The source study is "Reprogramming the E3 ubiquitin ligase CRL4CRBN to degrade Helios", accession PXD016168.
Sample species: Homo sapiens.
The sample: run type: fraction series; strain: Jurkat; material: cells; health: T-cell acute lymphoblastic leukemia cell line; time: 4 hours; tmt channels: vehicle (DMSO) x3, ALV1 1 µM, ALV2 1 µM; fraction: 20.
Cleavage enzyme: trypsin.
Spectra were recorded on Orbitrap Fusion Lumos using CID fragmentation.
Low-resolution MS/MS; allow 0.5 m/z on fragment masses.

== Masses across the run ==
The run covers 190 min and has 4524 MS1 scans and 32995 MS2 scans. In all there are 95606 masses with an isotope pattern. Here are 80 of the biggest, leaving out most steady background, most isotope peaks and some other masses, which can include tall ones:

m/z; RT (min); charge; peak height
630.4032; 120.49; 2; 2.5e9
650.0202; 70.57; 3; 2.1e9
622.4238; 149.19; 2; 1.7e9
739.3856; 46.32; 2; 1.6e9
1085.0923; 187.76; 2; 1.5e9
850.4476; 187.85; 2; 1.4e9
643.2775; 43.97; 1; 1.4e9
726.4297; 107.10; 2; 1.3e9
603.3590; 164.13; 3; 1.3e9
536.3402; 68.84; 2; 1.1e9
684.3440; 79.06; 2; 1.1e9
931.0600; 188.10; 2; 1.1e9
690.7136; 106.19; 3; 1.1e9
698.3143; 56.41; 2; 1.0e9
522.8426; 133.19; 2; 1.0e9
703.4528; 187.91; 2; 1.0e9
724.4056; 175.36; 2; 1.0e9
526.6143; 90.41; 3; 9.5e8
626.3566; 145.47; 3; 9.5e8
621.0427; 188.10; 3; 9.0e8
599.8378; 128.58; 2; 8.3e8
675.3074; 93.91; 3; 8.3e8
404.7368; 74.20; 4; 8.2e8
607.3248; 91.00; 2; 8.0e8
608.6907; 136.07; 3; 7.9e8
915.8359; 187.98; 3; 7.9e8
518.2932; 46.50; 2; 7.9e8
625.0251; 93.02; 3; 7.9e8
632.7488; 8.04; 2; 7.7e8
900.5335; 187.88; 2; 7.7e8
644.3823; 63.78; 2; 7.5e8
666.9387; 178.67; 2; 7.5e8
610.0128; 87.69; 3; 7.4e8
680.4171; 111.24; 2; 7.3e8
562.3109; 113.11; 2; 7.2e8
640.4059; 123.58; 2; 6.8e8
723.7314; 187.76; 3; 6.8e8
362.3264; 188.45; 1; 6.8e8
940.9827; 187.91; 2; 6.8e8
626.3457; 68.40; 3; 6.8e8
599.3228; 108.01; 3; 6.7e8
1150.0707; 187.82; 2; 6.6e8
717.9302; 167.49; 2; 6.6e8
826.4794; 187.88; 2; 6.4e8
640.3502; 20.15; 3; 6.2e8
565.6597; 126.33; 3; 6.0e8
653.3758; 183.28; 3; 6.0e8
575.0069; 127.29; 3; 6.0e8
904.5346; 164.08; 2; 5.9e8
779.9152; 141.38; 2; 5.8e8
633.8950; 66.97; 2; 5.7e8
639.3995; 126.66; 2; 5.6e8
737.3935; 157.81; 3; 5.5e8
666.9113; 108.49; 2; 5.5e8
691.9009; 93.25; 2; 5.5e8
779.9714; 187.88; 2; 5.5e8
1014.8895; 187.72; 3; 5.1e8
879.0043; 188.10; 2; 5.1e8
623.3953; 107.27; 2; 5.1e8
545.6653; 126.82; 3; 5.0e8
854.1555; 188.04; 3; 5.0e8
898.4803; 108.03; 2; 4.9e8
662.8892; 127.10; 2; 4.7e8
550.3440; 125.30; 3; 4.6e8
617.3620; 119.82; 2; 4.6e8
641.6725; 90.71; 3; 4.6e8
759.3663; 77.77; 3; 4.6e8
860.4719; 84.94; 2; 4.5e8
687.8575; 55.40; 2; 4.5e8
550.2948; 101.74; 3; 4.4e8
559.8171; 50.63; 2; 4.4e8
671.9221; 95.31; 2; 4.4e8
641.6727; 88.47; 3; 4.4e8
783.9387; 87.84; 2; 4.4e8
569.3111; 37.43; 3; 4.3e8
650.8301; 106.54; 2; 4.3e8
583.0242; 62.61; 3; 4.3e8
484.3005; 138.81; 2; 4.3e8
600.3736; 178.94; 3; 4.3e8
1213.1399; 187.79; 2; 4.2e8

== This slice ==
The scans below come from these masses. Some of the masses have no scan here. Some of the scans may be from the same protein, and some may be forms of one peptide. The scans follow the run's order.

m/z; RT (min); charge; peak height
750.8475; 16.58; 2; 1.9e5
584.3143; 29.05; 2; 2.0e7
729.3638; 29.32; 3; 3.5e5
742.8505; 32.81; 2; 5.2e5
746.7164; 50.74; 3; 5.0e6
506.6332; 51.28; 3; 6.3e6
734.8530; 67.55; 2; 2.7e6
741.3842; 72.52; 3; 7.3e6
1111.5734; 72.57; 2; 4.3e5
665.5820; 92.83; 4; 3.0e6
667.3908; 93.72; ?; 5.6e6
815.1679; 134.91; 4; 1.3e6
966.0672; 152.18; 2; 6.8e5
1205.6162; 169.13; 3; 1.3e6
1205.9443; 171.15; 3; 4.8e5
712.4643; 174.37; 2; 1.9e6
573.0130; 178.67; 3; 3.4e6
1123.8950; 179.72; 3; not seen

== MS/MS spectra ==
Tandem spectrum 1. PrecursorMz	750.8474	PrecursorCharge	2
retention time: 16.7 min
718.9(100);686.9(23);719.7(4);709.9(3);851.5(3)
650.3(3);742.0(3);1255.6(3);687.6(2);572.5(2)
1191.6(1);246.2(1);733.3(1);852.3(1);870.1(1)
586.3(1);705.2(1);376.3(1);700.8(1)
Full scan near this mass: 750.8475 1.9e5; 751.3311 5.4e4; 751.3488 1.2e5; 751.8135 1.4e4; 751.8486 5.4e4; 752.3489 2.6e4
Top candidate: (+229.16)-M(+15.99)SADM(+15.99)SEIEAR
Posterior probability: 0.60
Also possible: n/a
From: Mitogen-activated protein kinase kinase kinase 7 (MAP3K7, O43318), if the peptide is right
Identified fragments:
718.9(100) "none";686.9(23) "none";719.7(4) "none";709.9(3) "none";851.5(3) "y7"
650.3(3) "b4";742.0(3) "precursor-H2O^2";1255.6(3) "b9";687.6(2) "none";572.5(2) "none"
1191.6(1) "none";246.2(1) "y2";733.3(1) "none";852.3(1) "y7 isotope";870.1(1) "none"
586.3(1) "none";705.2(1) "none";376.3(1) "none";700.8(1) "none"

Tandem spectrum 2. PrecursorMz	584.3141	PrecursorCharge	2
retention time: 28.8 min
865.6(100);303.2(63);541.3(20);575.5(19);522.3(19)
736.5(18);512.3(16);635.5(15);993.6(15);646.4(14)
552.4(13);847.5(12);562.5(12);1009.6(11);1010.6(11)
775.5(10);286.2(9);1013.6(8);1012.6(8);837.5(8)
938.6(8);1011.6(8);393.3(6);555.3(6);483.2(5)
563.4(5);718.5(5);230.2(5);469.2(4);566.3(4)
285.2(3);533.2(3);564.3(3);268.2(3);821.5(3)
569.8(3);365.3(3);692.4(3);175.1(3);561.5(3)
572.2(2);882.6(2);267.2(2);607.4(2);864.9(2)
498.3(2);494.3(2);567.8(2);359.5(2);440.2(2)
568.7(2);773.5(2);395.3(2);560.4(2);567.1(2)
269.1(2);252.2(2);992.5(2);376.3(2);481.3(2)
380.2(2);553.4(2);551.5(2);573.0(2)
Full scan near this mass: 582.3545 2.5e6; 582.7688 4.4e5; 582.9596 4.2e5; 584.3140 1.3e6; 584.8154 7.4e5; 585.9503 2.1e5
Top candidate: (+229.16)-YEITEQR
Posterior probability: 0.99
Also possible: n/a
From: Large ribosomal subunit protein eL6 (RPL6, Q02878)
Identified fragments:
865.6(100) "b5";303.2(63) "y2";541.3(20) "none";575.5(19) "precursor-H2O^2";522.3(19) "b2"
736.5(18) "b4";512.3(16) "none";635.5(15) "b3";993.6(15) "b6";646.4(14) "y5"
552.4(13) "none";847.5(12) "b5-H2O";562.5(12) "none";1009.6(11) "none";1010.6(11) "none"
775.5(10) "y6";286.2(9) "y2-NH3";1013.6(8) "none";1012.6(8) "none";837.5(8) "a5"
938.6(8) "none";1011.6(8) "none";393.3(6) "b1";555.3(6) "none";483.2(5) "none"
563.4(5) "none";718.5(5) "b4-H2O";230.2(5) "none";469.2(4) "none";566.3(4) "none"
285.2(3) "y2-H2O";533.2(3) "none";564.3(3) "none";268.2(3) "none";821.5(3) "none"
569.8(3) "none";365.3(3) "a1";692.4(3) "none";175.1(3) "y1";561.5(3) "none"
572.2(2) "none";882.6(2) "none";267.2(2) "y4^2";607.4(2) "a3";864.9(2) "none"
498.3(2) "none";494.3(2) "a2";567.8(2) "none";359.5(2) "none";440.2(2) "none"
568.7(2) "none";773.5(2) "none";395.3(2) "none";560.4(2) "none";567.1(2) "none"
269.1(2) "none";252.2(2) "none";992.5(2) "none";376.3(2) "none";481.3(2) "none"
380.2(2) "none";553.4(2) "none";551.5(2) "none";573.0(2) "none"

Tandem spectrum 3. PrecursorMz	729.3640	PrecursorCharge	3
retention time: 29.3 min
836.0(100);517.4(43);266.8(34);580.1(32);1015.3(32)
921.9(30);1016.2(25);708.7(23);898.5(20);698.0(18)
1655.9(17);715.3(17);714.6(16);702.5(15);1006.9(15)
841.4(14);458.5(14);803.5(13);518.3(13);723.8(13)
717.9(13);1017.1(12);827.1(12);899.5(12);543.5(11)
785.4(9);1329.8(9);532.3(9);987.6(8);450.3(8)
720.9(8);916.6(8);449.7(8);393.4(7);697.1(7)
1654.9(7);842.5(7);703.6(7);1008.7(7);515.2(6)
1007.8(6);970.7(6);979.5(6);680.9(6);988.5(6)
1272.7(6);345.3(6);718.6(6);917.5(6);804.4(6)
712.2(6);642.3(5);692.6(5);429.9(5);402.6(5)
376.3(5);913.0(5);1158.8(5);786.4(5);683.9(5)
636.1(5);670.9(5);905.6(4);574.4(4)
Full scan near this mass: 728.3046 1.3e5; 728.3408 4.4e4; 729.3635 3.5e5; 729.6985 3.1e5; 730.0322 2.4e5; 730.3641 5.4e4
Top candidate: (+229.16)-DGDGQTLANGLGPGGDSNRR
Posterior probability: 0.99
Also possible: n/a
From: Liprin-alpha-3 (PPFIA3, O75145)
Identified fragments:
836.0(100) "none";517.4(43) "b3";266.8(34) "y4^2";580.1(32) "b10^2";1015.3(32) "none"
921.9(30) "y19^2";1016.2(25) "none";708.7(23) "none";898.5(20) "b7-H2O or y9-NH3";698.0(18) "none"
1655.9(17) "none";715.3(17) "none";714.6(16) "none";702.5(15) "b5";1006.9(15) "b19^2"
841.4(14) "y8-NH3";458.5(14) "y9^2";803.5(13) "b6";518.3(13) "b3 isotope";723.8(13) "precursor-H2O^3"
717.9(13) "none";1017.1(12) "none";827.1(12) "none";899.5(12) "none";543.5(11) "y11^2"
785.4(9) "b6-H2O";1329.8(9) "none";532.3(9) "y4";987.6(8) "b8";450.3(8) "none"
720.9(8) "none";916.6(8) "b7";449.7(8) "none";393.4(7) "none";697.1(7) "none"
1654.9(7) "b16";842.5(7) "y8-NH3 isotope";703.6(7) "b5 isotope";1008.7(7) "none";515.2(6) "none"
1007.8(6) "none";970.7(6) "b8-NH3";979.5(6) "none";680.9(6) "none";988.5(6) "b8 isotope"
1272.7(6) "none";345.3(6) "b1";718.6(6) "none";917.5(6) "b7 isotope";804.4(6) "b6 isotope"
712.2(6) "none";642.3(5) "none";692.6(5) "y14^2";429.9(5) "y8^2";402.6(5) "none"
376.3(5) "none";913.0(5) "none";1158.8(5) "b10";786.4(5) "none";683.9(5) "none"
636.1(5) "y13^2";670.9(5) "none";905.6(4) "none";574.4(4) "b4"

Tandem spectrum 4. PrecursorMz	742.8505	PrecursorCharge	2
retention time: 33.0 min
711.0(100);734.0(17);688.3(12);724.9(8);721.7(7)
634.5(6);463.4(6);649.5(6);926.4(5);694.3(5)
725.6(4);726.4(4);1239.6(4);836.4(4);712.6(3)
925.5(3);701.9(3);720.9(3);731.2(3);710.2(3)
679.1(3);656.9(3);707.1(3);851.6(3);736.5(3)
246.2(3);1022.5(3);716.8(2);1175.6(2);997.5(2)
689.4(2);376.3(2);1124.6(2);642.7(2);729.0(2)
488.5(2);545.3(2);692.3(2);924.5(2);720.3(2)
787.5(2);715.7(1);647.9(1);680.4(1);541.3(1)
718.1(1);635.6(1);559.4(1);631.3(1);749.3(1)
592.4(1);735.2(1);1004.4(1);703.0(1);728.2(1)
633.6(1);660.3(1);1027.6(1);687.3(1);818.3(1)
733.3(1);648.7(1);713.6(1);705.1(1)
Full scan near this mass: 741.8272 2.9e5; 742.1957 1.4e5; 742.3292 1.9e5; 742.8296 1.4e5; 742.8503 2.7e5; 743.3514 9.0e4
Top candidate: (+229.16)-MSADM(+15.99)SEIEAR
Posterior probability: 0.85
Also possible: n/a
From: Mitogen-activated protein kinase kinase kinase 7 (MAP3K7, O43318)
Identified fragments:
711.0(100) "none";734.0(17) "precursor-H2O^2";688.3(12) "none";724.9(8) "none";721.7(7) "none"
634.5(6) "b4";463.4(6) "none";649.5(6) "none";926.4(5) "none";694.3(5) "none"
725.6(4) "none";726.4(4) "none";1239.6(4) "b9";836.4(4) "none";712.6(3) "none"
925.5(3) "none";701.9(3) "none";720.9(3) "none";731.2(3) "none";710.2(3) "none"
679.1(3) "none";656.9(3) "none";707.1(3) "none";851.6(3) "y7";736.5(3) "none"
246.2(3) "y2";1022.5(3) "none";716.8(2) "none";1175.6(2) "none";997.5(2) "b7"
689.4(2) "none";376.3(2) "none";1124.6(2) "y10";642.7(2) "none";729.0(2) "none"
488.5(2) "none";545.3(2) "none";692.3(2) "none";924.5(2) "none";720.3(2) "none"
787.5(2) "none";715.7(1) "none";647.9(1) "none";680.4(1) "none";541.3(1) "none"
718.1(1) "none";635.6(1) "b4 isotope";559.4(1) "none";631.3(1) "none";749.3(1) "none"
592.4(1) "none";735.2(1) "none";1004.4(1) "none";703.0(1) "none";728.2(1) "none"
633.6(1) "none";660.3(1) "none";1027.6(1) "none";687.3(1) "none";818.3(1) "none"
733.3(1) "none";648.7(1) "none";713.6(1) "none";705.1(1) "none"

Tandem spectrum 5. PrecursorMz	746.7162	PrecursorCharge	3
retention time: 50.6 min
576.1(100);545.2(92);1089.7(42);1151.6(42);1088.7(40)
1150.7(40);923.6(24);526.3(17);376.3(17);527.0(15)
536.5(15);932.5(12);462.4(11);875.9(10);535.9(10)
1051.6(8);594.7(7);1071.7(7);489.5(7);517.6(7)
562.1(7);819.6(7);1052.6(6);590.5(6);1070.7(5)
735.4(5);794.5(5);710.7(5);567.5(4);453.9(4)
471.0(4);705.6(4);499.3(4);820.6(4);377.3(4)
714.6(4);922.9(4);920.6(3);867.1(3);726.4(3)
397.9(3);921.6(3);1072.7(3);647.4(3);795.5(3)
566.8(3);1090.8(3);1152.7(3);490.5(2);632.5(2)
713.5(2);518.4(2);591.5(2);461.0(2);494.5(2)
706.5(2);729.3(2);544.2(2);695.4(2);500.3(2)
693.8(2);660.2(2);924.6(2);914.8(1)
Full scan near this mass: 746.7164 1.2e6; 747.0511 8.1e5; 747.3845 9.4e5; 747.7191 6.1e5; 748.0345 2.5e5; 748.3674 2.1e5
Top candidate: (+229.16)-SDTNM(+15.99)EQVPATNDTIK(+229.16)
Posterior probability: 0.99
Also possible: n/a
From: Mitogen-activated protein kinase kinase kinase 7 (MAP3K7, O43318)
Identified fragments:
576.1(100) "b8^2";545.2(92) "y8^2";1089.7(42) "none";1151.6(42) "none";1088.7(40) "y8"
1150.7(40) "b8";923.6(24) "b6";526.3(17) "b7^2";376.3(17) "y1";527.0(15) "none"
536.5(15) "none";932.5(12) "none";462.4(11) "b6^2";875.9(10) "b14^2";535.9(10) "y8-H2O^2"
1051.6(8) "b7";594.7(7) "none";1071.7(7) "y8-NH3";489.5(7) "y2";517.6(7) "none"
562.1(7) "none";819.6(7) "y5";1052.6(6) "b7 isotope";590.5(6) "y3";1070.7(5) "y8-H2O"
735.4(5) "none";794.5(5) "b5";710.7(5) "none";567.5(4) "none";453.9(4) "none"
471.0(4) "none";705.6(4) "y4";499.3(4) "none";820.6(4) "y5 isotope";377.3(4) "y1 isotope"
714.6(4) "none";922.9(4) "none";920.6(3) "y6";867.1(3) "none";726.4(3) "none"
397.9(3) "none";921.6(3) "none";1072.7(3) "y8-NH3 isotope";647.4(3) "b4";795.5(3) "b5 isotope"
566.8(3) "none";1090.8(3) "none";1152.7(3) "none";490.5(2) "y2 isotope";632.5(2) "none"
713.5(2) "none";518.4(2) "none";591.5(2) "y3 isotope";461.0(2) "none";494.5(2) "none"
706.5(2) "y4 isotope";729.3(2) "none";544.2(2) "none";695.4(2) "none";500.3(2) "none"
693.8(2) "none";660.2(2) "none";924.6(2) "b6 isotope";914.8(1) "none"

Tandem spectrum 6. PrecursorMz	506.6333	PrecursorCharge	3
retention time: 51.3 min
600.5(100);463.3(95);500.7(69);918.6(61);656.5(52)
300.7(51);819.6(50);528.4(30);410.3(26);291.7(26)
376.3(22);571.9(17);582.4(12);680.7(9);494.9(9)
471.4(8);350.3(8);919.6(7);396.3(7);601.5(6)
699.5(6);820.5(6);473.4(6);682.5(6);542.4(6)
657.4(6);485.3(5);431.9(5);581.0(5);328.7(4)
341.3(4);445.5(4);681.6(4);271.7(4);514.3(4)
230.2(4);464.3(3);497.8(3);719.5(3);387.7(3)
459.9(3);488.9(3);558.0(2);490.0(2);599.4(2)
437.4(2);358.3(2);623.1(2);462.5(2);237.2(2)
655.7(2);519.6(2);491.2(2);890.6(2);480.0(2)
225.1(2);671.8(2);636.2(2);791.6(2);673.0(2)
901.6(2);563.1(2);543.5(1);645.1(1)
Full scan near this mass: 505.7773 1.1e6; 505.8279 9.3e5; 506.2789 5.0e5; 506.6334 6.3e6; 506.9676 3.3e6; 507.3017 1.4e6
Top candidate: (+229.16)-QLANYVHSK(+229.16)
Posterior probability: 0.99
Also possible: n/a
From: Alpha-galactosidase A (GLA, P06280)
Identified fragments:
600.5(100) "y3";463.3(95) "y2";500.7(69) "precursor-H2O^3";918.6(61) "b6";656.5(52) "b4"
300.7(51) "y3^2";819.6(50) "b5";528.4(30) "b7^2";410.3(26) "b5^2";291.7(26) "none"
376.3(22) "y1";571.9(17) "b8^2 or y8-H2O^2";582.4(12) "y3-H2O";680.7(9) "none";494.9(9) "none"
471.4(8) "b2";350.3(8) "none";919.6(7) "b6 isotope";396.3(7) "none";601.5(6) "y3 isotope"
699.5(6) "y4";820.5(6) "b5 isotope";473.4(6) "none";682.5(6) "y4-NH3";542.4(6) "b3"
657.4(6) "b4 isotope";485.3(5) "none";431.9(5) "y5^2";581.0(5) "y8^2";328.7(4) "none"
341.3(4) "none";445.5(4) "y2-H2O";681.6(4) "none";271.7(4) "none";514.3(4) "none"
230.2(4) "none";464.3(3) "y2 isotope";497.8(3) "none";719.5(3) "none";387.7(3) "none"
459.9(3) "b6^2";488.9(3) "y6^2";558.0(2) "none";490.0(2) "none";599.4(2) "none"
437.4(2) "none";358.3(2) "b1";623.1(2) "none";462.5(2) "none";237.2(2) "none"
655.7(2) "none";519.6(2) "none";491.2(2) "none";890.6(2) "none";480.0(2) "none"
225.1(2) "none";671.8(2) "none";636.2(2) "none";791.6(2) "none";673.0(2) "none"
901.6(2) "none";563.1(2) "none";543.5(1) "b3 isotope";645.1(1) "none"

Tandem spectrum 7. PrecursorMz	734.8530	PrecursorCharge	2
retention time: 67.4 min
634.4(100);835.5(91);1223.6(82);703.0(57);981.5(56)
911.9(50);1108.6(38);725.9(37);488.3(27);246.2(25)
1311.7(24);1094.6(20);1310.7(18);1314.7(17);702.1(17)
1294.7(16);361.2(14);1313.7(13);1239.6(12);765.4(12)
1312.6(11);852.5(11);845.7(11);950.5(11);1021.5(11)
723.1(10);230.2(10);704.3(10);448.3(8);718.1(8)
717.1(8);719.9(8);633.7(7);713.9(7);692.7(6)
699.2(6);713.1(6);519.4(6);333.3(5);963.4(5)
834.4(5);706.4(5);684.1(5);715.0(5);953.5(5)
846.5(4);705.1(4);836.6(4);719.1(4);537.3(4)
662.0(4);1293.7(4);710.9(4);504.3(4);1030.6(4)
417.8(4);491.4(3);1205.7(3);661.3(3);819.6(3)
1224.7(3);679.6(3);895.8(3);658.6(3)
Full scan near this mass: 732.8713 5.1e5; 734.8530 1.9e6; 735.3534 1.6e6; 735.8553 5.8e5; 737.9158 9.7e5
Against scan 4, the neutral mass is about 16.00 Da lighter. Recurring here: scan 4's b4 and y2. Shifted by that mass: that scan's b7 to 981.5, b9 to 1223.6, y7 to 835.5, y10 to 1108.6.
Top candidate: (+229.16)-MSADMSEIEAR
Posterior probability: 0.99
Also possible: n/a
From: Mitogen-activated protein kinase kinase kinase 7 (MAP3K7, O43318)
Identified fragments:
634.4(100) "b4";835.5(91) "y7";1223.6(82) "b9";703.0(57) "none";981.5(56) "b7"
911.9(50) "none";1108.6(38) "y10";725.9(37) "precursor-H2O^2";488.3(27) "y4";246.2(25) "y2"
1311.7(24) "none";1094.6(20) "b8";1310.7(18) "none";1314.7(17) "none";702.1(17) "none"
1294.7(16) "b10";361.2(14) "b1";1313.7(13) "none";1239.6(12) "none";765.4(12) "b5"
1312.6(11) "none";852.5(11) "b6";845.7(11) "none";950.5(11) "y8";1021.5(11) "y9"
723.1(10) "none";230.2(10) "none";704.3(10) "none";448.3(8) "b2";718.1(8) "none"
717.1(8) "none";719.9(8) "none";633.7(7) "none";713.9(7) "none";692.7(6) "none"
699.2(6) "none";713.1(6) "none";519.4(6) "b3";333.3(5) "a1";963.4(5) "b7-H2O"
834.4(5) "b6-H2O";706.4(5) "none";684.1(5) "none";715.0(5) "none";953.5(5) "a7"
846.5(4) "none";705.1(4) "none";836.6(4) "y7 isotope";719.1(4) "none";537.3(4) "none"
662.0(4) "none";1293.7(4) "none";710.9(4) "none";504.3(4) "none";1030.6(4) "none"
417.8(4) "none";491.4(3) "a3";1205.7(3) "b9-H2O";661.3(3) "none";819.6(3) "none"
1224.7(3) "b9 isotope";679.6(3) "none";895.8(3) "none";658.6(3) "none"

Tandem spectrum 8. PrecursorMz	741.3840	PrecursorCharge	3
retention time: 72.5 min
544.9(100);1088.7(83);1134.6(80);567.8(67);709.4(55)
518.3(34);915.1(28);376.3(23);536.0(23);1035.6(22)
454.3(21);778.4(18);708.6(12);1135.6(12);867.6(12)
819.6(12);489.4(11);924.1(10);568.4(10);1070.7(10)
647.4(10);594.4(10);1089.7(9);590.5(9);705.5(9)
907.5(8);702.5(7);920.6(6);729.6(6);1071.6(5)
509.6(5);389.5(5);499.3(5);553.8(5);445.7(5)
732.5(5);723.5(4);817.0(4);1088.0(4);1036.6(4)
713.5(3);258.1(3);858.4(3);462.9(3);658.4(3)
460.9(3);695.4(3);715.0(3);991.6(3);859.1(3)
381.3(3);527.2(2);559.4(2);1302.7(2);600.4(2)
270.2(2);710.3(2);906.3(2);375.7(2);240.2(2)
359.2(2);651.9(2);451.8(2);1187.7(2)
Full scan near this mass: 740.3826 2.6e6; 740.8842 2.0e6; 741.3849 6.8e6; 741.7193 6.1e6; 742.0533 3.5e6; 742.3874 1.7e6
Compared with scan 5, this peptide measures about 16.00 Da lighter. The peaks in common include that scan's y1, y2, y3, y4, y5, y6, y8 and y8^2. Moved by the same mass, divided by the ion's charge: scan 5's b5 to 778.4, b6 to 907.5, b6^2 to 454.3, b7 to 1035.6, b7^2 to 518.3.
Top candidate: (+229.16)-SDTNMEQVPATNDTIK(+229.16)
Posterior probability: 0.99
Also possible: n/a
From: Mitogen-activated protein kinase kinase kinase 7 (MAP3K7, O43318)
Identified fragments:
544.9(100) "y8^2";1088.7(83) "y8";1134.6(80) "b8";567.8(67) "b8^2";709.4(55) "none"
518.3(34) "b7^2";915.1(28) "b15-H2O^2";376.3(23) "y1";536.0(23) "y8-H2O^2";1035.6(22) "b7"
454.3(21) "b6^2";778.4(18) "b5";708.6(12) "none";1135.6(12) "b8 isotope";867.6(12) "b14^2"
819.6(12) "y5";489.4(11) "y2";924.1(10) "b15^2";568.4(10) "none";1070.7(10) "y8-H2O"
647.4(10) "b4";594.4(10) "y9^2";1089.7(9) "y8 isotope";590.5(9) "y3";705.5(9) "y4"
907.5(8) "b6";702.5(7) "b11^2";920.6(6) "y6";729.6(6) "none";1071.6(5) "none"
509.6(5) "none";389.5(5) "none";499.3(5) "none";553.8(5) "none";445.7(5) "none"
732.5(5) "none";723.5(4) "none";817.0(4) "b13^2";1088.0(4) "none";1036.6(4) "b7 isotope"
713.5(3) "none";258.1(3) "none";858.4(3) "b14-H2O^2";462.9(3) "none";658.4(3) "y10^2"
460.9(3) "y6^2";695.4(3) "none";715.0(3) "none";991.6(3) "y7";859.1(3) "none"
381.3(3) "none";527.2(2) "none";559.4(2) "none";1302.7(2) "b10";600.4(2) "none"
270.2(2) "none";710.3(2) "none";906.3(2) "none";375.7(2) "none";240.2(2) "none"
359.2(2) "none";651.9(2) "none";451.8(2) "none";1187.7(2) "y9"

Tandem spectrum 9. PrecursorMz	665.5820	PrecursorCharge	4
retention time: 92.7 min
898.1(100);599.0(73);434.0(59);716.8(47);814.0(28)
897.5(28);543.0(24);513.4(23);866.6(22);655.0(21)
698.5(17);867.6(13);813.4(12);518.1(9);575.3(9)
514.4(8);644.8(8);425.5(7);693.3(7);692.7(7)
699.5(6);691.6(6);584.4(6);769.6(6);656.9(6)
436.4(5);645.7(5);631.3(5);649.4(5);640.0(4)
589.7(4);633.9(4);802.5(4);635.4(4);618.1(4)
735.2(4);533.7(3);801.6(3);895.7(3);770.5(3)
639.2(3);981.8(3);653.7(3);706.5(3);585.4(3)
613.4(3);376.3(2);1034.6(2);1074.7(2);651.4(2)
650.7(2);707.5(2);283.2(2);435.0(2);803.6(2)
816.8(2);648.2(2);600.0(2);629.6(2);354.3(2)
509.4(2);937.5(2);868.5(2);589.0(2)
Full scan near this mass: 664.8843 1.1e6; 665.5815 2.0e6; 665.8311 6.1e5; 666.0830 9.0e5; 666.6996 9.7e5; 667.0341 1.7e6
Top candidate: (+229.16)-TQHC(+57.02)DPEHFPFPAPANAPLQR
Posterior probability: 0.99
Also possible: n/a
From: Serine/threonine-protein kinase A-Raf (ARAF, P10398)
Identified fragments:
898.1(100) "none";599.0(73) "b13^3";434.0(59) "y8^2";716.8(47) "b17^3";814.0(28) "none"
897.5(28) "b13^2";543.0(24) "b11^3";513.4(23) "y4";866.6(22) "y8";655.0(21) "b15^3"
698.5(17) "y6";867.6(13) "y8 isotope";813.4(12) "b11^2";518.1(9) "y10^2";575.3(9) "b12^3"
514.4(8) "y4 isotope";644.8(8) "none";425.5(7) "none";693.3(7) "none";692.7(7) "none"
699.5(6) "y6 isotope";691.6(6) "none";584.4(6) "y5";769.6(6) "y7";656.9(6) "none"
436.4(5) "none";645.7(5) "none";631.3(5) "none";649.4(5) "none";640.0(4) "y12^2"
589.7(4) "none";633.9(4) "none";802.5(4) "none";635.4(4) "none";618.1(4) "none"
735.2(4) "none";533.7(3) "none";801.6(3) "none";895.7(3) "none";770.5(3) "y7 isotope"
639.2(3) "none";981.8(3) "none";653.7(3) "none";706.5(3) "none";585.4(3) "y5 isotope"
613.4(3) "none";376.3(2) "none";1034.6(2) "y10";1074.7(2) "none";651.4(2) "none"
650.7(2) "none";707.5(2) "none";283.2(2) "none";435.0(2) "none";803.6(2) "none"
816.8(2) "none";648.2(2) "none";600.0(2) "none";629.6(2) "none";354.3(2) "none"
509.4(2) "none";937.5(2) "none";868.5(2) "none";589.0(2) "none"

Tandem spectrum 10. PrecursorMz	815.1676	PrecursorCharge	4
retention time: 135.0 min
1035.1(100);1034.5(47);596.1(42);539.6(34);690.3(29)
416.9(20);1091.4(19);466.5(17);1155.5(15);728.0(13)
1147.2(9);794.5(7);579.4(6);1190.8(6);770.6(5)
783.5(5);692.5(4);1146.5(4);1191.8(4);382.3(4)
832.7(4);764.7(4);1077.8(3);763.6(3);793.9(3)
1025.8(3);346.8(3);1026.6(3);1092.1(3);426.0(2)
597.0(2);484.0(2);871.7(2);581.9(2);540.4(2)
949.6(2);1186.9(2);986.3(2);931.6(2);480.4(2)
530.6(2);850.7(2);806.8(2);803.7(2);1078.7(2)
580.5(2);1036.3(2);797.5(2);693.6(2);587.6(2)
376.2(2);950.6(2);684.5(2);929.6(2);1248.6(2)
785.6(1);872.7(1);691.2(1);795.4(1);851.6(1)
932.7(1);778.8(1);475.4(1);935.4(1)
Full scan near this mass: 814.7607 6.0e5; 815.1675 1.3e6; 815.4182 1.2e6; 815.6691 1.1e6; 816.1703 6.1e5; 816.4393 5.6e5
Top candidate: (+229.16)-HLVIASVQLPNDDAQFDASHYDSEK(+229.16)
Posterior probability: 0.99
Also possible: n/a
From: Histone-binding protein RBBP4 (RBBP4, Q09028)
Identified fragments:
1035.1(100) "none";1034.5(47) "y16^2";596.1(42) "b9^2";539.6(34) "b8^2";690.3(29) "y16^3"
416.9(20) "b6-H2O^2";1091.4(19) "y17^2";466.5(17) "b7-H2O^2";1155.5(15) "y18^2";728.0(13) "y17^3"
1147.2(9) "none";794.5(7) "none";579.4(6) "b3";1190.8(6) "b9";770.6(5) "none"
783.5(5) "none";692.5(4) "b4";1146.5(4) "none";1191.8(4) "b9 isotope";382.3(4) "b5^2"
832.7(4) "none";764.7(4) "none";1077.8(3) "b8";763.6(3) "b5";793.9(3) "none"
1025.8(3) "none";346.8(3) "b4^2";1026.6(3) "none";1092.1(3) "none";426.0(2) "b6^2"
597.0(2) "none";484.0(2) "none";871.7(2) "y13^2";581.9(2) "none";540.4(2) "none"
949.6(2) "b7";1186.9(2) "none";986.3(2) "none";931.6(2) "b7-H2O";480.4(2) "b2"
530.6(2) "none";850.7(2) "b6";806.8(2) "none";803.7(2) "none";1078.7(2) "b8 isotope"
580.5(2) "b3 isotope";1036.3(2) "none";797.5(2) "none";693.6(2) "b4 isotope";587.6(2) "none"
376.2(2) "none";950.6(2) "none";684.5(2) "none";929.6(2) "none";1248.6(2) "none"
785.6(1) "none";872.7(1) "none";691.2(1) "none";795.4(1) "none";851.6(1) "b6 isotope"
932.7(1) "b7-H2O isotope";778.8(1) "none";475.4(1) "none";935.4(1) "none"

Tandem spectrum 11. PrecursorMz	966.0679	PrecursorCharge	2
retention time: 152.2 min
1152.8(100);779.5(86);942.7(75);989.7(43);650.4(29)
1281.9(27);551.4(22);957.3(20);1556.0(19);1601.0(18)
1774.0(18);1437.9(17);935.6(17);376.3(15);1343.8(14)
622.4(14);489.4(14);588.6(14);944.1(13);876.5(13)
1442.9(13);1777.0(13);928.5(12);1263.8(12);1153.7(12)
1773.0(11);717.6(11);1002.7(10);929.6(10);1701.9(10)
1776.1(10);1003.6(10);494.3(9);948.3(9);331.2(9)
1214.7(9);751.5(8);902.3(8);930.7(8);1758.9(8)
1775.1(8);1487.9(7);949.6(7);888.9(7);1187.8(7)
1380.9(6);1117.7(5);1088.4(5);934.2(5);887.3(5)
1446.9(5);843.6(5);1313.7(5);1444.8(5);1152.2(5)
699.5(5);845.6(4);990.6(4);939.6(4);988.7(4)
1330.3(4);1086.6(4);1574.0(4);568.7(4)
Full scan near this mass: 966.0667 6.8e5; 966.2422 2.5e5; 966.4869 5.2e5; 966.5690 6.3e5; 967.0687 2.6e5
Top candidate: (+229.16)-TYGVEPLPQEVLK(+229.16)
Posterior probability: 0.99
Also possible: n/a
From: DNA replication licensing factor MCM2 (MCM2, P49736)
Identified fragments:
1152.8(100) "y8";779.5(86) "b5";942.7(75) "y6";989.7(43) "b7";650.4(29) "b4"
1281.9(27) "y9";551.4(22) "b3";957.3(20) "precursor-H2O^2";1556.0(19) "b12";1601.0(18) "y12"
1774.0(18) "none";1437.9(17) "y11";935.6(17) "none";376.3(15) "y1";1343.8(14) "b10"
622.4(14) "a4";489.4(14) "y2";588.6(14) "y3";944.1(13) "none";876.5(13) "b6"
1442.9(13) "b11";1777.0(13) "none";928.5(12) "none";1263.8(12) "y9-H2O";1153.7(12) "y8 isotope"
1773.0(11) "none";717.6(11) "y4";1002.7(10) "none";929.6(10) "none";1701.9(10) "none"
1776.1(10) "none";1003.6(10) "none";494.3(9) "b2";948.3(9) "none";331.2(9) "b1"
1214.7(9) "b9";751.5(8) "a5";902.3(8) "none";930.7(8) "none";1758.9(8) "none"
1775.1(8) "none";1487.9(7) "none";949.6(7) "none";888.9(7) "none";1187.8(7) "none"
1380.9(6) "y10";1117.7(5) "none";1088.4(5) "none";934.2(5) "none";887.3(5) "none"
1446.9(5) "none";843.6(5) "none";1313.7(5) "none";1444.8(5) "none";1152.2(5) "none"
699.5(5) "y4-H2O";845.6(4) "y5";990.6(4) "b7 isotope";939.6(4) "none";988.7(4) "none"
1330.3(4) "none";1086.6(4) "b8";1574.0(4) "none";568.7(4) "none"

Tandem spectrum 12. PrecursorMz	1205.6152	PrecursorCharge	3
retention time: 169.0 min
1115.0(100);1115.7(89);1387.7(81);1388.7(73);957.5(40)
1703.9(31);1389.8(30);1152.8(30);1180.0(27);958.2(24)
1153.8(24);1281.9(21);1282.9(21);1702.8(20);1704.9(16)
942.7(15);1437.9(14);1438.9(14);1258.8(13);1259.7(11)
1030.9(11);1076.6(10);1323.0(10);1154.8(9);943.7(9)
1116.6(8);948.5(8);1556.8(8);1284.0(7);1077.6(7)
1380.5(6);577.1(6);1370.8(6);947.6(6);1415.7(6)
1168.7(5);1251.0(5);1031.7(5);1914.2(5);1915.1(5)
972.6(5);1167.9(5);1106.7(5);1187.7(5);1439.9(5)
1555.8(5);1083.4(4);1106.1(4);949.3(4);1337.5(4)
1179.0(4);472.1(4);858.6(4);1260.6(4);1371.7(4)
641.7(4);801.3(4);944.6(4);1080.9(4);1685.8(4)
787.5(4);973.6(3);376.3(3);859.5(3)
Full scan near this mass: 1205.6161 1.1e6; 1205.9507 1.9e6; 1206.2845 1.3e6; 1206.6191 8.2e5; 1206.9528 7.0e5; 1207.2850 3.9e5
Against scan 11, this peptide measures about 1683.70 Da heavier. Recurring here: scan 11's y1, y6, y8, y9 and y11.
Top candidate: (+229.16)-EEEGLANGSAAEPAM(+15.99)PNTYGVEPLPQEVLK(+229.16)
Posterior probability: 0.99
Also possible: n/a
From: DNA replication licensing factor MCM2 (MCM2, P49736)
Identified fragments:
1115.0(100) "y18^2";1115.7(89) "none";1387.7(81) "b12";1388.7(73) "b12 isotope";957.5(40) "b17^2 or y15^2"
1703.9(31) "none";1389.8(30) "none";1152.8(30) "y8";1180.0(27) "none";958.2(24) "none"
1153.8(24) "y8 isotope";1281.9(21) "y9";1282.9(21) "y9 isotope";1702.8(20) "b15";1704.9(16) "none"
942.7(15) "y6";1437.9(14) "y11";1438.9(14) "y11 isotope";1258.8(13) "b11";1259.7(11) "b11 isotope"
1030.9(11) "y16^2";1076.6(10) "none";1323.0(10) "none";1154.8(9) "none";943.7(9) "y6 isotope"
1116.6(8) "none";948.5(8) "none";1556.8(8) "none";1284.0(7) "none";1077.6(7) "none"
1380.5(6) "none";577.1(6) "y8^2";1370.8(6) "none";947.6(6) "none";1415.7(6) "none"
1168.7(5) "none";1251.0(5) "none";1031.7(5) "none";1914.2(5) "none";1915.1(5) "none"
972.6(5) "b7";1167.9(5) "none";1106.7(5) "none";1187.7(5) "b10";1439.9(5) "none"
1555.8(5) "b14";1083.4(4) "none";1106.1(4) "none";949.3(4) "none";1337.5(4) "b24^2"
1179.0(4) "none";472.1(4) "y6^2";858.6(4) "b6";1260.6(4) "none";1371.7(4) "none"
641.7(4) "y9^2";801.3(4) "none";944.6(4) "none";1080.9(4) "none";1685.8(4) "b15-NH3"
787.5(4) "b5";973.6(3) "b7 isotope";376.3(3) "y1";859.5(3) "none"

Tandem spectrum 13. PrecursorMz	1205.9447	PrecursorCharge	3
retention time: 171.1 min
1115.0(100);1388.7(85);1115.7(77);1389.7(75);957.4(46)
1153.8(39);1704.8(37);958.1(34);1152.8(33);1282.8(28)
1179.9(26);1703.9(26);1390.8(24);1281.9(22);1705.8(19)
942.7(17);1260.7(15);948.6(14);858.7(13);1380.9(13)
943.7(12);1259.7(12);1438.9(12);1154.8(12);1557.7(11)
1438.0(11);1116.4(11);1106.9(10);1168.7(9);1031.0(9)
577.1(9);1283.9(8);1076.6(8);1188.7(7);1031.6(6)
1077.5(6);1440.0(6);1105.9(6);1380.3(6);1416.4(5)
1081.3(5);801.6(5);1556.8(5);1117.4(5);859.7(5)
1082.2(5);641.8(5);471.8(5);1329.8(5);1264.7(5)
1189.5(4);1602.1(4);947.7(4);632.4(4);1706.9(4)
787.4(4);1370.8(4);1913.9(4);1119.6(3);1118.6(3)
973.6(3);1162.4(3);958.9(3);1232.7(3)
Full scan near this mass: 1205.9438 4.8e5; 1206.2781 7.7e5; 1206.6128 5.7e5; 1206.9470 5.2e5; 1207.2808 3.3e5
Against scan 12, the neutral mass is about 0.99 Da heavier. Shared peaks include that scan's b6, y6, y8, y8^2, y9, y11, y16^2 and y18^2.
Top candidate: (+229.16)-EEEGLAN(+0.98)GSAAEPAM(+15.99)PNTYGVEPLPQEVLK(+229.16)
Posterior probability: 0.85
Also possible: n/a
From: DNA replication licensing factor MCM2 (MCM2, P49736)
Identified fragments:
1115.0(100) "y18^2";1388.7(85) "b12";1115.7(77) "none";1389.7(75) "b12 isotope";957.4(46) "y15^2"
1153.8(39) "none";1704.8(37) "none";958.1(34) "b17^2";1152.8(33) "y8";1282.8(28) "none"
1179.9(26) "none";1703.9(26) "b15";1390.8(24) "none";1281.9(22) "y9";1705.8(19) "none"
942.7(17) "y6";1260.7(15) "none";948.6(14) "none";858.7(13) "b6";1380.9(13) "y10"
943.7(12) "y6 isotope";1259.7(12) "b11";1438.9(12) "y11 isotope";1154.8(12) "none";1557.7(11) "none"
1438.0(11) "y11";1116.4(11) "none";1106.9(10) "none";1168.7(9) "none";1031.0(9) "y16^2"
577.1(9) "y8^2";1283.9(8) "none";1076.6(8) "none";1188.7(7) "b10";1031.6(6) "none"
1077.5(6) "none";1440.0(6) "none";1105.9(6) "none";1380.3(6) "none";1416.4(5) "none"
1081.3(5) "b19-H2O^2";801.6(5) "none";1556.8(5) "b14";1117.4(5) "none";859.7(5) "b6 isotope"
1082.2(5) "none";641.8(5) "none";471.8(5) "none";1329.8(5) "none";1264.7(5) "y9-NH3"
1189.5(4) "b10 isotope";1602.1(4) "none";947.7(4) "none";632.4(4) "none";1706.9(4) "none"
787.4(4) "b5";1370.8(4) "none";1913.9(4) "none";1119.6(3) "none";1118.6(3) "none"
973.6(3) "b7";1162.4(3) "none";958.9(3) "none";1232.7(3) "b22^2"

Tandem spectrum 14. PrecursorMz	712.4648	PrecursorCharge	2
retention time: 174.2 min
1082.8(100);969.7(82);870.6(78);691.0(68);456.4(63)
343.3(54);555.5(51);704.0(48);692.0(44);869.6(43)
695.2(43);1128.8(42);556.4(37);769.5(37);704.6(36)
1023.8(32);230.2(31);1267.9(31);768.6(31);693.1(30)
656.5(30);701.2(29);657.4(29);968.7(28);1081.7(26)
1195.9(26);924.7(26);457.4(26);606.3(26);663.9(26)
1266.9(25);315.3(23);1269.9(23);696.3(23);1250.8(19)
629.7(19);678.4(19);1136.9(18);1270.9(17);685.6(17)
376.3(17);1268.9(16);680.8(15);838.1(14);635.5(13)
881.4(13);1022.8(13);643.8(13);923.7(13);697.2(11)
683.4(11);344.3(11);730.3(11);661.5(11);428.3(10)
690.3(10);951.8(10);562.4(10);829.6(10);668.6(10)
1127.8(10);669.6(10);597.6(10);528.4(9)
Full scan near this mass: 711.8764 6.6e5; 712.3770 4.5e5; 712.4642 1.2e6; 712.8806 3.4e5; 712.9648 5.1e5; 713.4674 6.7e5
Top candidate: (+229.16)-LLVTGPLVLNR
Posterior probability: 0.99
Also possible: n/a
From: Large ribosomal subunit protein eL6 (RPL6, Q02878)
Identified fragments:
1082.8(100) "none";969.7(82) "none";870.6(78) "none";691.0(68) "none";456.4(63) "b2"
343.3(54) "b1";555.5(51) "b3";704.0(48) "none";692.0(44) "none";869.6(43) "y8"
695.2(43) "none";1128.8(42) "none";556.4(37) "none";769.5(37) "none";704.6(36) "none"
1023.8(32) "none";230.2(31) "none";1267.9(31) "none";768.6(31) "y7";693.1(30) "none"
656.5(30) "b4";701.2(29) "none";657.4(29) "none";968.7(28) "y9";1081.7(26) "y10"
1195.9(26) "none";924.7(26) "none";457.4(26) "b2 isotope";606.3(26) "none";663.9(26) "none"
1266.9(25) "none";315.3(23) "a1";1269.9(23) "none";696.3(23) "none";1250.8(19) "none"
629.7(19) "none";678.4(19) "none";1136.9(18) "none";1270.9(17) "none";685.6(17) "a5"
376.3(17) "none";1268.9(16) "none";680.8(15) "none";838.1(14) "none";635.5(13) "none"
881.4(13) "none";1022.8(13) "b8";643.8(13) "none";923.7(13) "b7";697.2(11) "none"
683.4(11) "none";344.3(11) "none";730.3(11) "none";661.5(11) "none";428.3(10) "none"
690.3(10) "none";951.8(10) "none";562.4(10) "none";829.6(10) "none";668.6(10) "none"
1127.8(10) "none";669.6(10) "none";597.6(10) "none";528.4(9) "none"

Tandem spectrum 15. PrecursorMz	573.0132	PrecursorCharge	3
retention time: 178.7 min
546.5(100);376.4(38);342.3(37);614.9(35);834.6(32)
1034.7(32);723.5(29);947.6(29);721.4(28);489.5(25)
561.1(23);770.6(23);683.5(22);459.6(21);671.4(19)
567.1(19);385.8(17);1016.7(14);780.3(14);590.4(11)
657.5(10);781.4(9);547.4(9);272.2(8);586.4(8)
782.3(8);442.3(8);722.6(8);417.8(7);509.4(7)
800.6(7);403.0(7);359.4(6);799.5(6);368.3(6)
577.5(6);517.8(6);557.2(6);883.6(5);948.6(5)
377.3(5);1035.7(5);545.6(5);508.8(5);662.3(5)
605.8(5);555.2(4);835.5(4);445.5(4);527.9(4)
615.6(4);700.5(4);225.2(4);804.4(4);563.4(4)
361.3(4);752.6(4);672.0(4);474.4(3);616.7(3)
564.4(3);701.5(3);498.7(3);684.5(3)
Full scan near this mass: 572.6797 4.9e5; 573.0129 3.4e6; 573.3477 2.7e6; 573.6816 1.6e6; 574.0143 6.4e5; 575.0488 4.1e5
Top candidate: (+229.16)-FVNMLLSHGIK(+229.16)
Posterior probability: 0.99
Also possible: n/a
From: Exonuclease 1 (EXO1, Q9UQ84)
Identified fragments:
546.5(100) "y3";376.4(38) "y1";342.3(37) "y4^2";614.9(35) "b9^2";834.6(32) "b5"
1034.7(32) "b7";723.5(29) "none";947.6(29) "b6";721.4(28) "b4";489.5(25) "y2"
561.1(23) "none";770.6(23) "y5";683.5(22) "y4";459.6(21) "none";671.4(19) "b10^2 or y10^2"
567.1(19) "precursor-H2O^3";385.8(17) "y5^2";1016.7(14) "b7-H2O";780.3(14) "none";590.4(11) "b3"
657.5(10) "none";781.4(9) "none";547.4(9) "y3 isotope";272.2(8) "none";586.4(8) "b8^2"
782.3(8) "none";442.3(8) "y6^2";722.6(8) "b4 isotope";417.8(7) "b5^2";509.4(7) "none"
800.6(7) "none";403.0(7) "none";359.4(6) "y1-NH3";799.5(6) "none";368.3(6) "none"
577.5(6) "none";517.8(6) "none";557.2(6) "none";883.6(5) "y6";948.6(5) "b6 isotope"
377.3(5) "none";1035.7(5) "b7 isotope";545.6(5) "none";508.8(5) "none";662.3(5) "none"
605.8(5) "none";555.2(4) "none";835.5(4) "b5 isotope";445.5(4) "none";527.9(4) "none"
615.6(4) "none";700.5(4) "none";225.2(4) "none";804.4(4) "none";563.4(4) "none"
361.3(4) "none";752.6(4) "none";672.0(4) "none";474.4(3) "b6^2";616.7(3) "none"
564.4(3) "none";701.5(3) "none";498.7(3) "none";684.5(3) "y4 isotope"

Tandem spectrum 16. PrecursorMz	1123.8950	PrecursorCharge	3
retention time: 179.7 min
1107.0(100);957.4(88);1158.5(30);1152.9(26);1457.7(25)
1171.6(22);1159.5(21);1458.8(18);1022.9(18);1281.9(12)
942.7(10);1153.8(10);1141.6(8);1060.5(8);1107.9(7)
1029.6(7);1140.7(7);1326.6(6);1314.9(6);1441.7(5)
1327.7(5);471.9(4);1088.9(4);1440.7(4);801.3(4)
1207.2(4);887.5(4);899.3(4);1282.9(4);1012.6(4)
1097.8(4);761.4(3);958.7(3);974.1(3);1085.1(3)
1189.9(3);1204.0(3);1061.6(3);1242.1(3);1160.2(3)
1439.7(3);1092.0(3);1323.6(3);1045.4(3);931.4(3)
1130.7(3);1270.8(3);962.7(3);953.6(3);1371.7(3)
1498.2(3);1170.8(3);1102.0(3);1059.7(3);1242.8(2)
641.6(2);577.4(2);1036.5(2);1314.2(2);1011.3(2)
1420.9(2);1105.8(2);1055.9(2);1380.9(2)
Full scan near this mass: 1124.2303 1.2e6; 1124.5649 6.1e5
Compared with scan 12, this peptide measures about 245.16 Da lighter. Shared peaks include that scan's y6, y8 and y9. Moved by the same mass: scan 12's b15 to 1457.7.
Top candidate: EEEGLANGSAAEPAMPNTYGVEPLPQEVLK(+229.16)
Posterior probability: 0.90
Also possible: n/a
From: DNA replication licensing factor MCM2 (MCM2, P49736)
Identified fragments:
1107.0(100) "y18^2";957.4(88) "y15^2";1158.5(30) "b12";1152.9(26) "y8";1457.7(25) "b15"
1171.6(22) "y19^2";1159.5(21) "b12 isotope";1458.8(18) "b15 isotope";1022.9(18) "y16^2";1281.9(12) "y9"
942.7(10) "y6";1153.8(10) "y8 isotope";1141.6(8) "b12-NH3";1060.5(8) "none";1107.9(7) "none"
1029.6(7) "b11";1140.7(7) "b12-H2O";1326.6(6) "b14";1314.9(6) "none";1441.7(5) "none"
1327.7(5) "b14 isotope";471.9(4) "none";1088.9(4) "none";1440.7(4) "none";801.3(4) "none"
1207.2(4) "none";887.5(4) "b9";899.3(4) "none";1282.9(4) "y9 isotope";1012.6(4) "b11-NH3"
1097.8(4) "none";761.4(3) "none";958.7(3) "none";974.1(3) "none";1085.1(3) "none"
1189.9(3) "none";1204.0(3) "none";1061.6(3) "none";1242.1(3) "none";1160.2(3) "none"
1439.7(3) "none";1092.0(3) "none";1323.6(3) "none";1045.4(3) "none";931.4(3) "none"
1130.7(3) "none";1270.8(3) "none";962.7(3) "none";953.6(3) "none";1371.7(3) "none"
1498.2(3) "none";1170.8(3) "none";1102.0(3) "none";1059.7(3) "none";1242.8(2) "none"
641.6(2) "none";577.4(2) "none";1036.5(2) "none";1314.2(2) "none";1011.3(2) "none"
1420.9(2) "y11-NH3";1105.8(2) "none";1055.9(2) "y7";1380.9(2) "y10"

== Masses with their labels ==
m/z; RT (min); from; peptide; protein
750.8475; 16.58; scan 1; (+229.16)-M(+15.99)SADM(+15.99)SEIEAR (uncertain); MAP3K7, if the peptide is right
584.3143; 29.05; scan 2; (+229.16)-YEITEQR; RPL6
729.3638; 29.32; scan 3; (+229.16)-DGDGQTLANGLGPGGDSNRR; PPFIA3
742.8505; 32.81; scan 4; (+229.16)-MSADM(+15.99)SEIEAR; MAP3K7
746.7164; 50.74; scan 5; (+229.16)-SDTNM(+15.99)EQVPATNDTIK(+229.16); MAP3K7
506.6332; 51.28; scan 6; (+229.16)-QLANYVHSK(+229.16); GLA
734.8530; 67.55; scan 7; (+229.16)-MSADMSEIEAR; MAP3K7
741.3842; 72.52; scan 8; (+229.16)-SDTNMEQVPATNDTIK(+229.16); MAP3K7
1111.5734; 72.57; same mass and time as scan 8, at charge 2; (+229.16)-SDTNMEQVPATNDTIK(+229.16); MAP3K7
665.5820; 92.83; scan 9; (+229.16)-TQHC(+57.02)DPEHFPFPAPANAPLQR; ARAF
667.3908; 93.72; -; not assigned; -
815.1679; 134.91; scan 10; (+229.16)-HLVIASVQLPNDDAQFDASHYDSEK(+229.16); RBBP4
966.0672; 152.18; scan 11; (+229.16)-TYGVEPLPQEVLK(+229.16); MCM2
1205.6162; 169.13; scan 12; (+229.16)-EEEGLANGSAAEPAM(+15.99)PNTYGVEPLPQEVLK(+229.16); MCM2
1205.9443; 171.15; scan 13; (+229.16)-EEEGLAN(+0.98)GSAAEPAM(+15.99)PNTYGVEPLPQEVLK(+229.16); MCM2
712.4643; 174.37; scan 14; (+229.16)-LLVTGPLVLNR; RPL6
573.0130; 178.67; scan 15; (+229.16)-FVNMLLSHGIK(+229.16); EXO1
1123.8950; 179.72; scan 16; EEEGLANGSAAEPAMPNTYGVEPLPQEVLK(+229.16); MCM2

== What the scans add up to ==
- Scans 2 and 14: 2 peptides of Large ribosomal subunit protein eL6 (RPL6, Q02878). These scans cover residues 173-183 and 240-246 of its 288 residues.
- Scans 4, 5, 7 and 8: 2 peptides of Mitogen-activated protein kinase kinase kinase 7 (MAP3K7, O43318). These scans cover residues 331-346 and 388-398 of its 606 residues. Scan 1 may belong here too.
- Scans 11, 12, 13 and 16: 2 peptides of DNA replication licensing factor MCM2 (MCM2, P49736). These scans cover residues 692-721 of its 904 residues.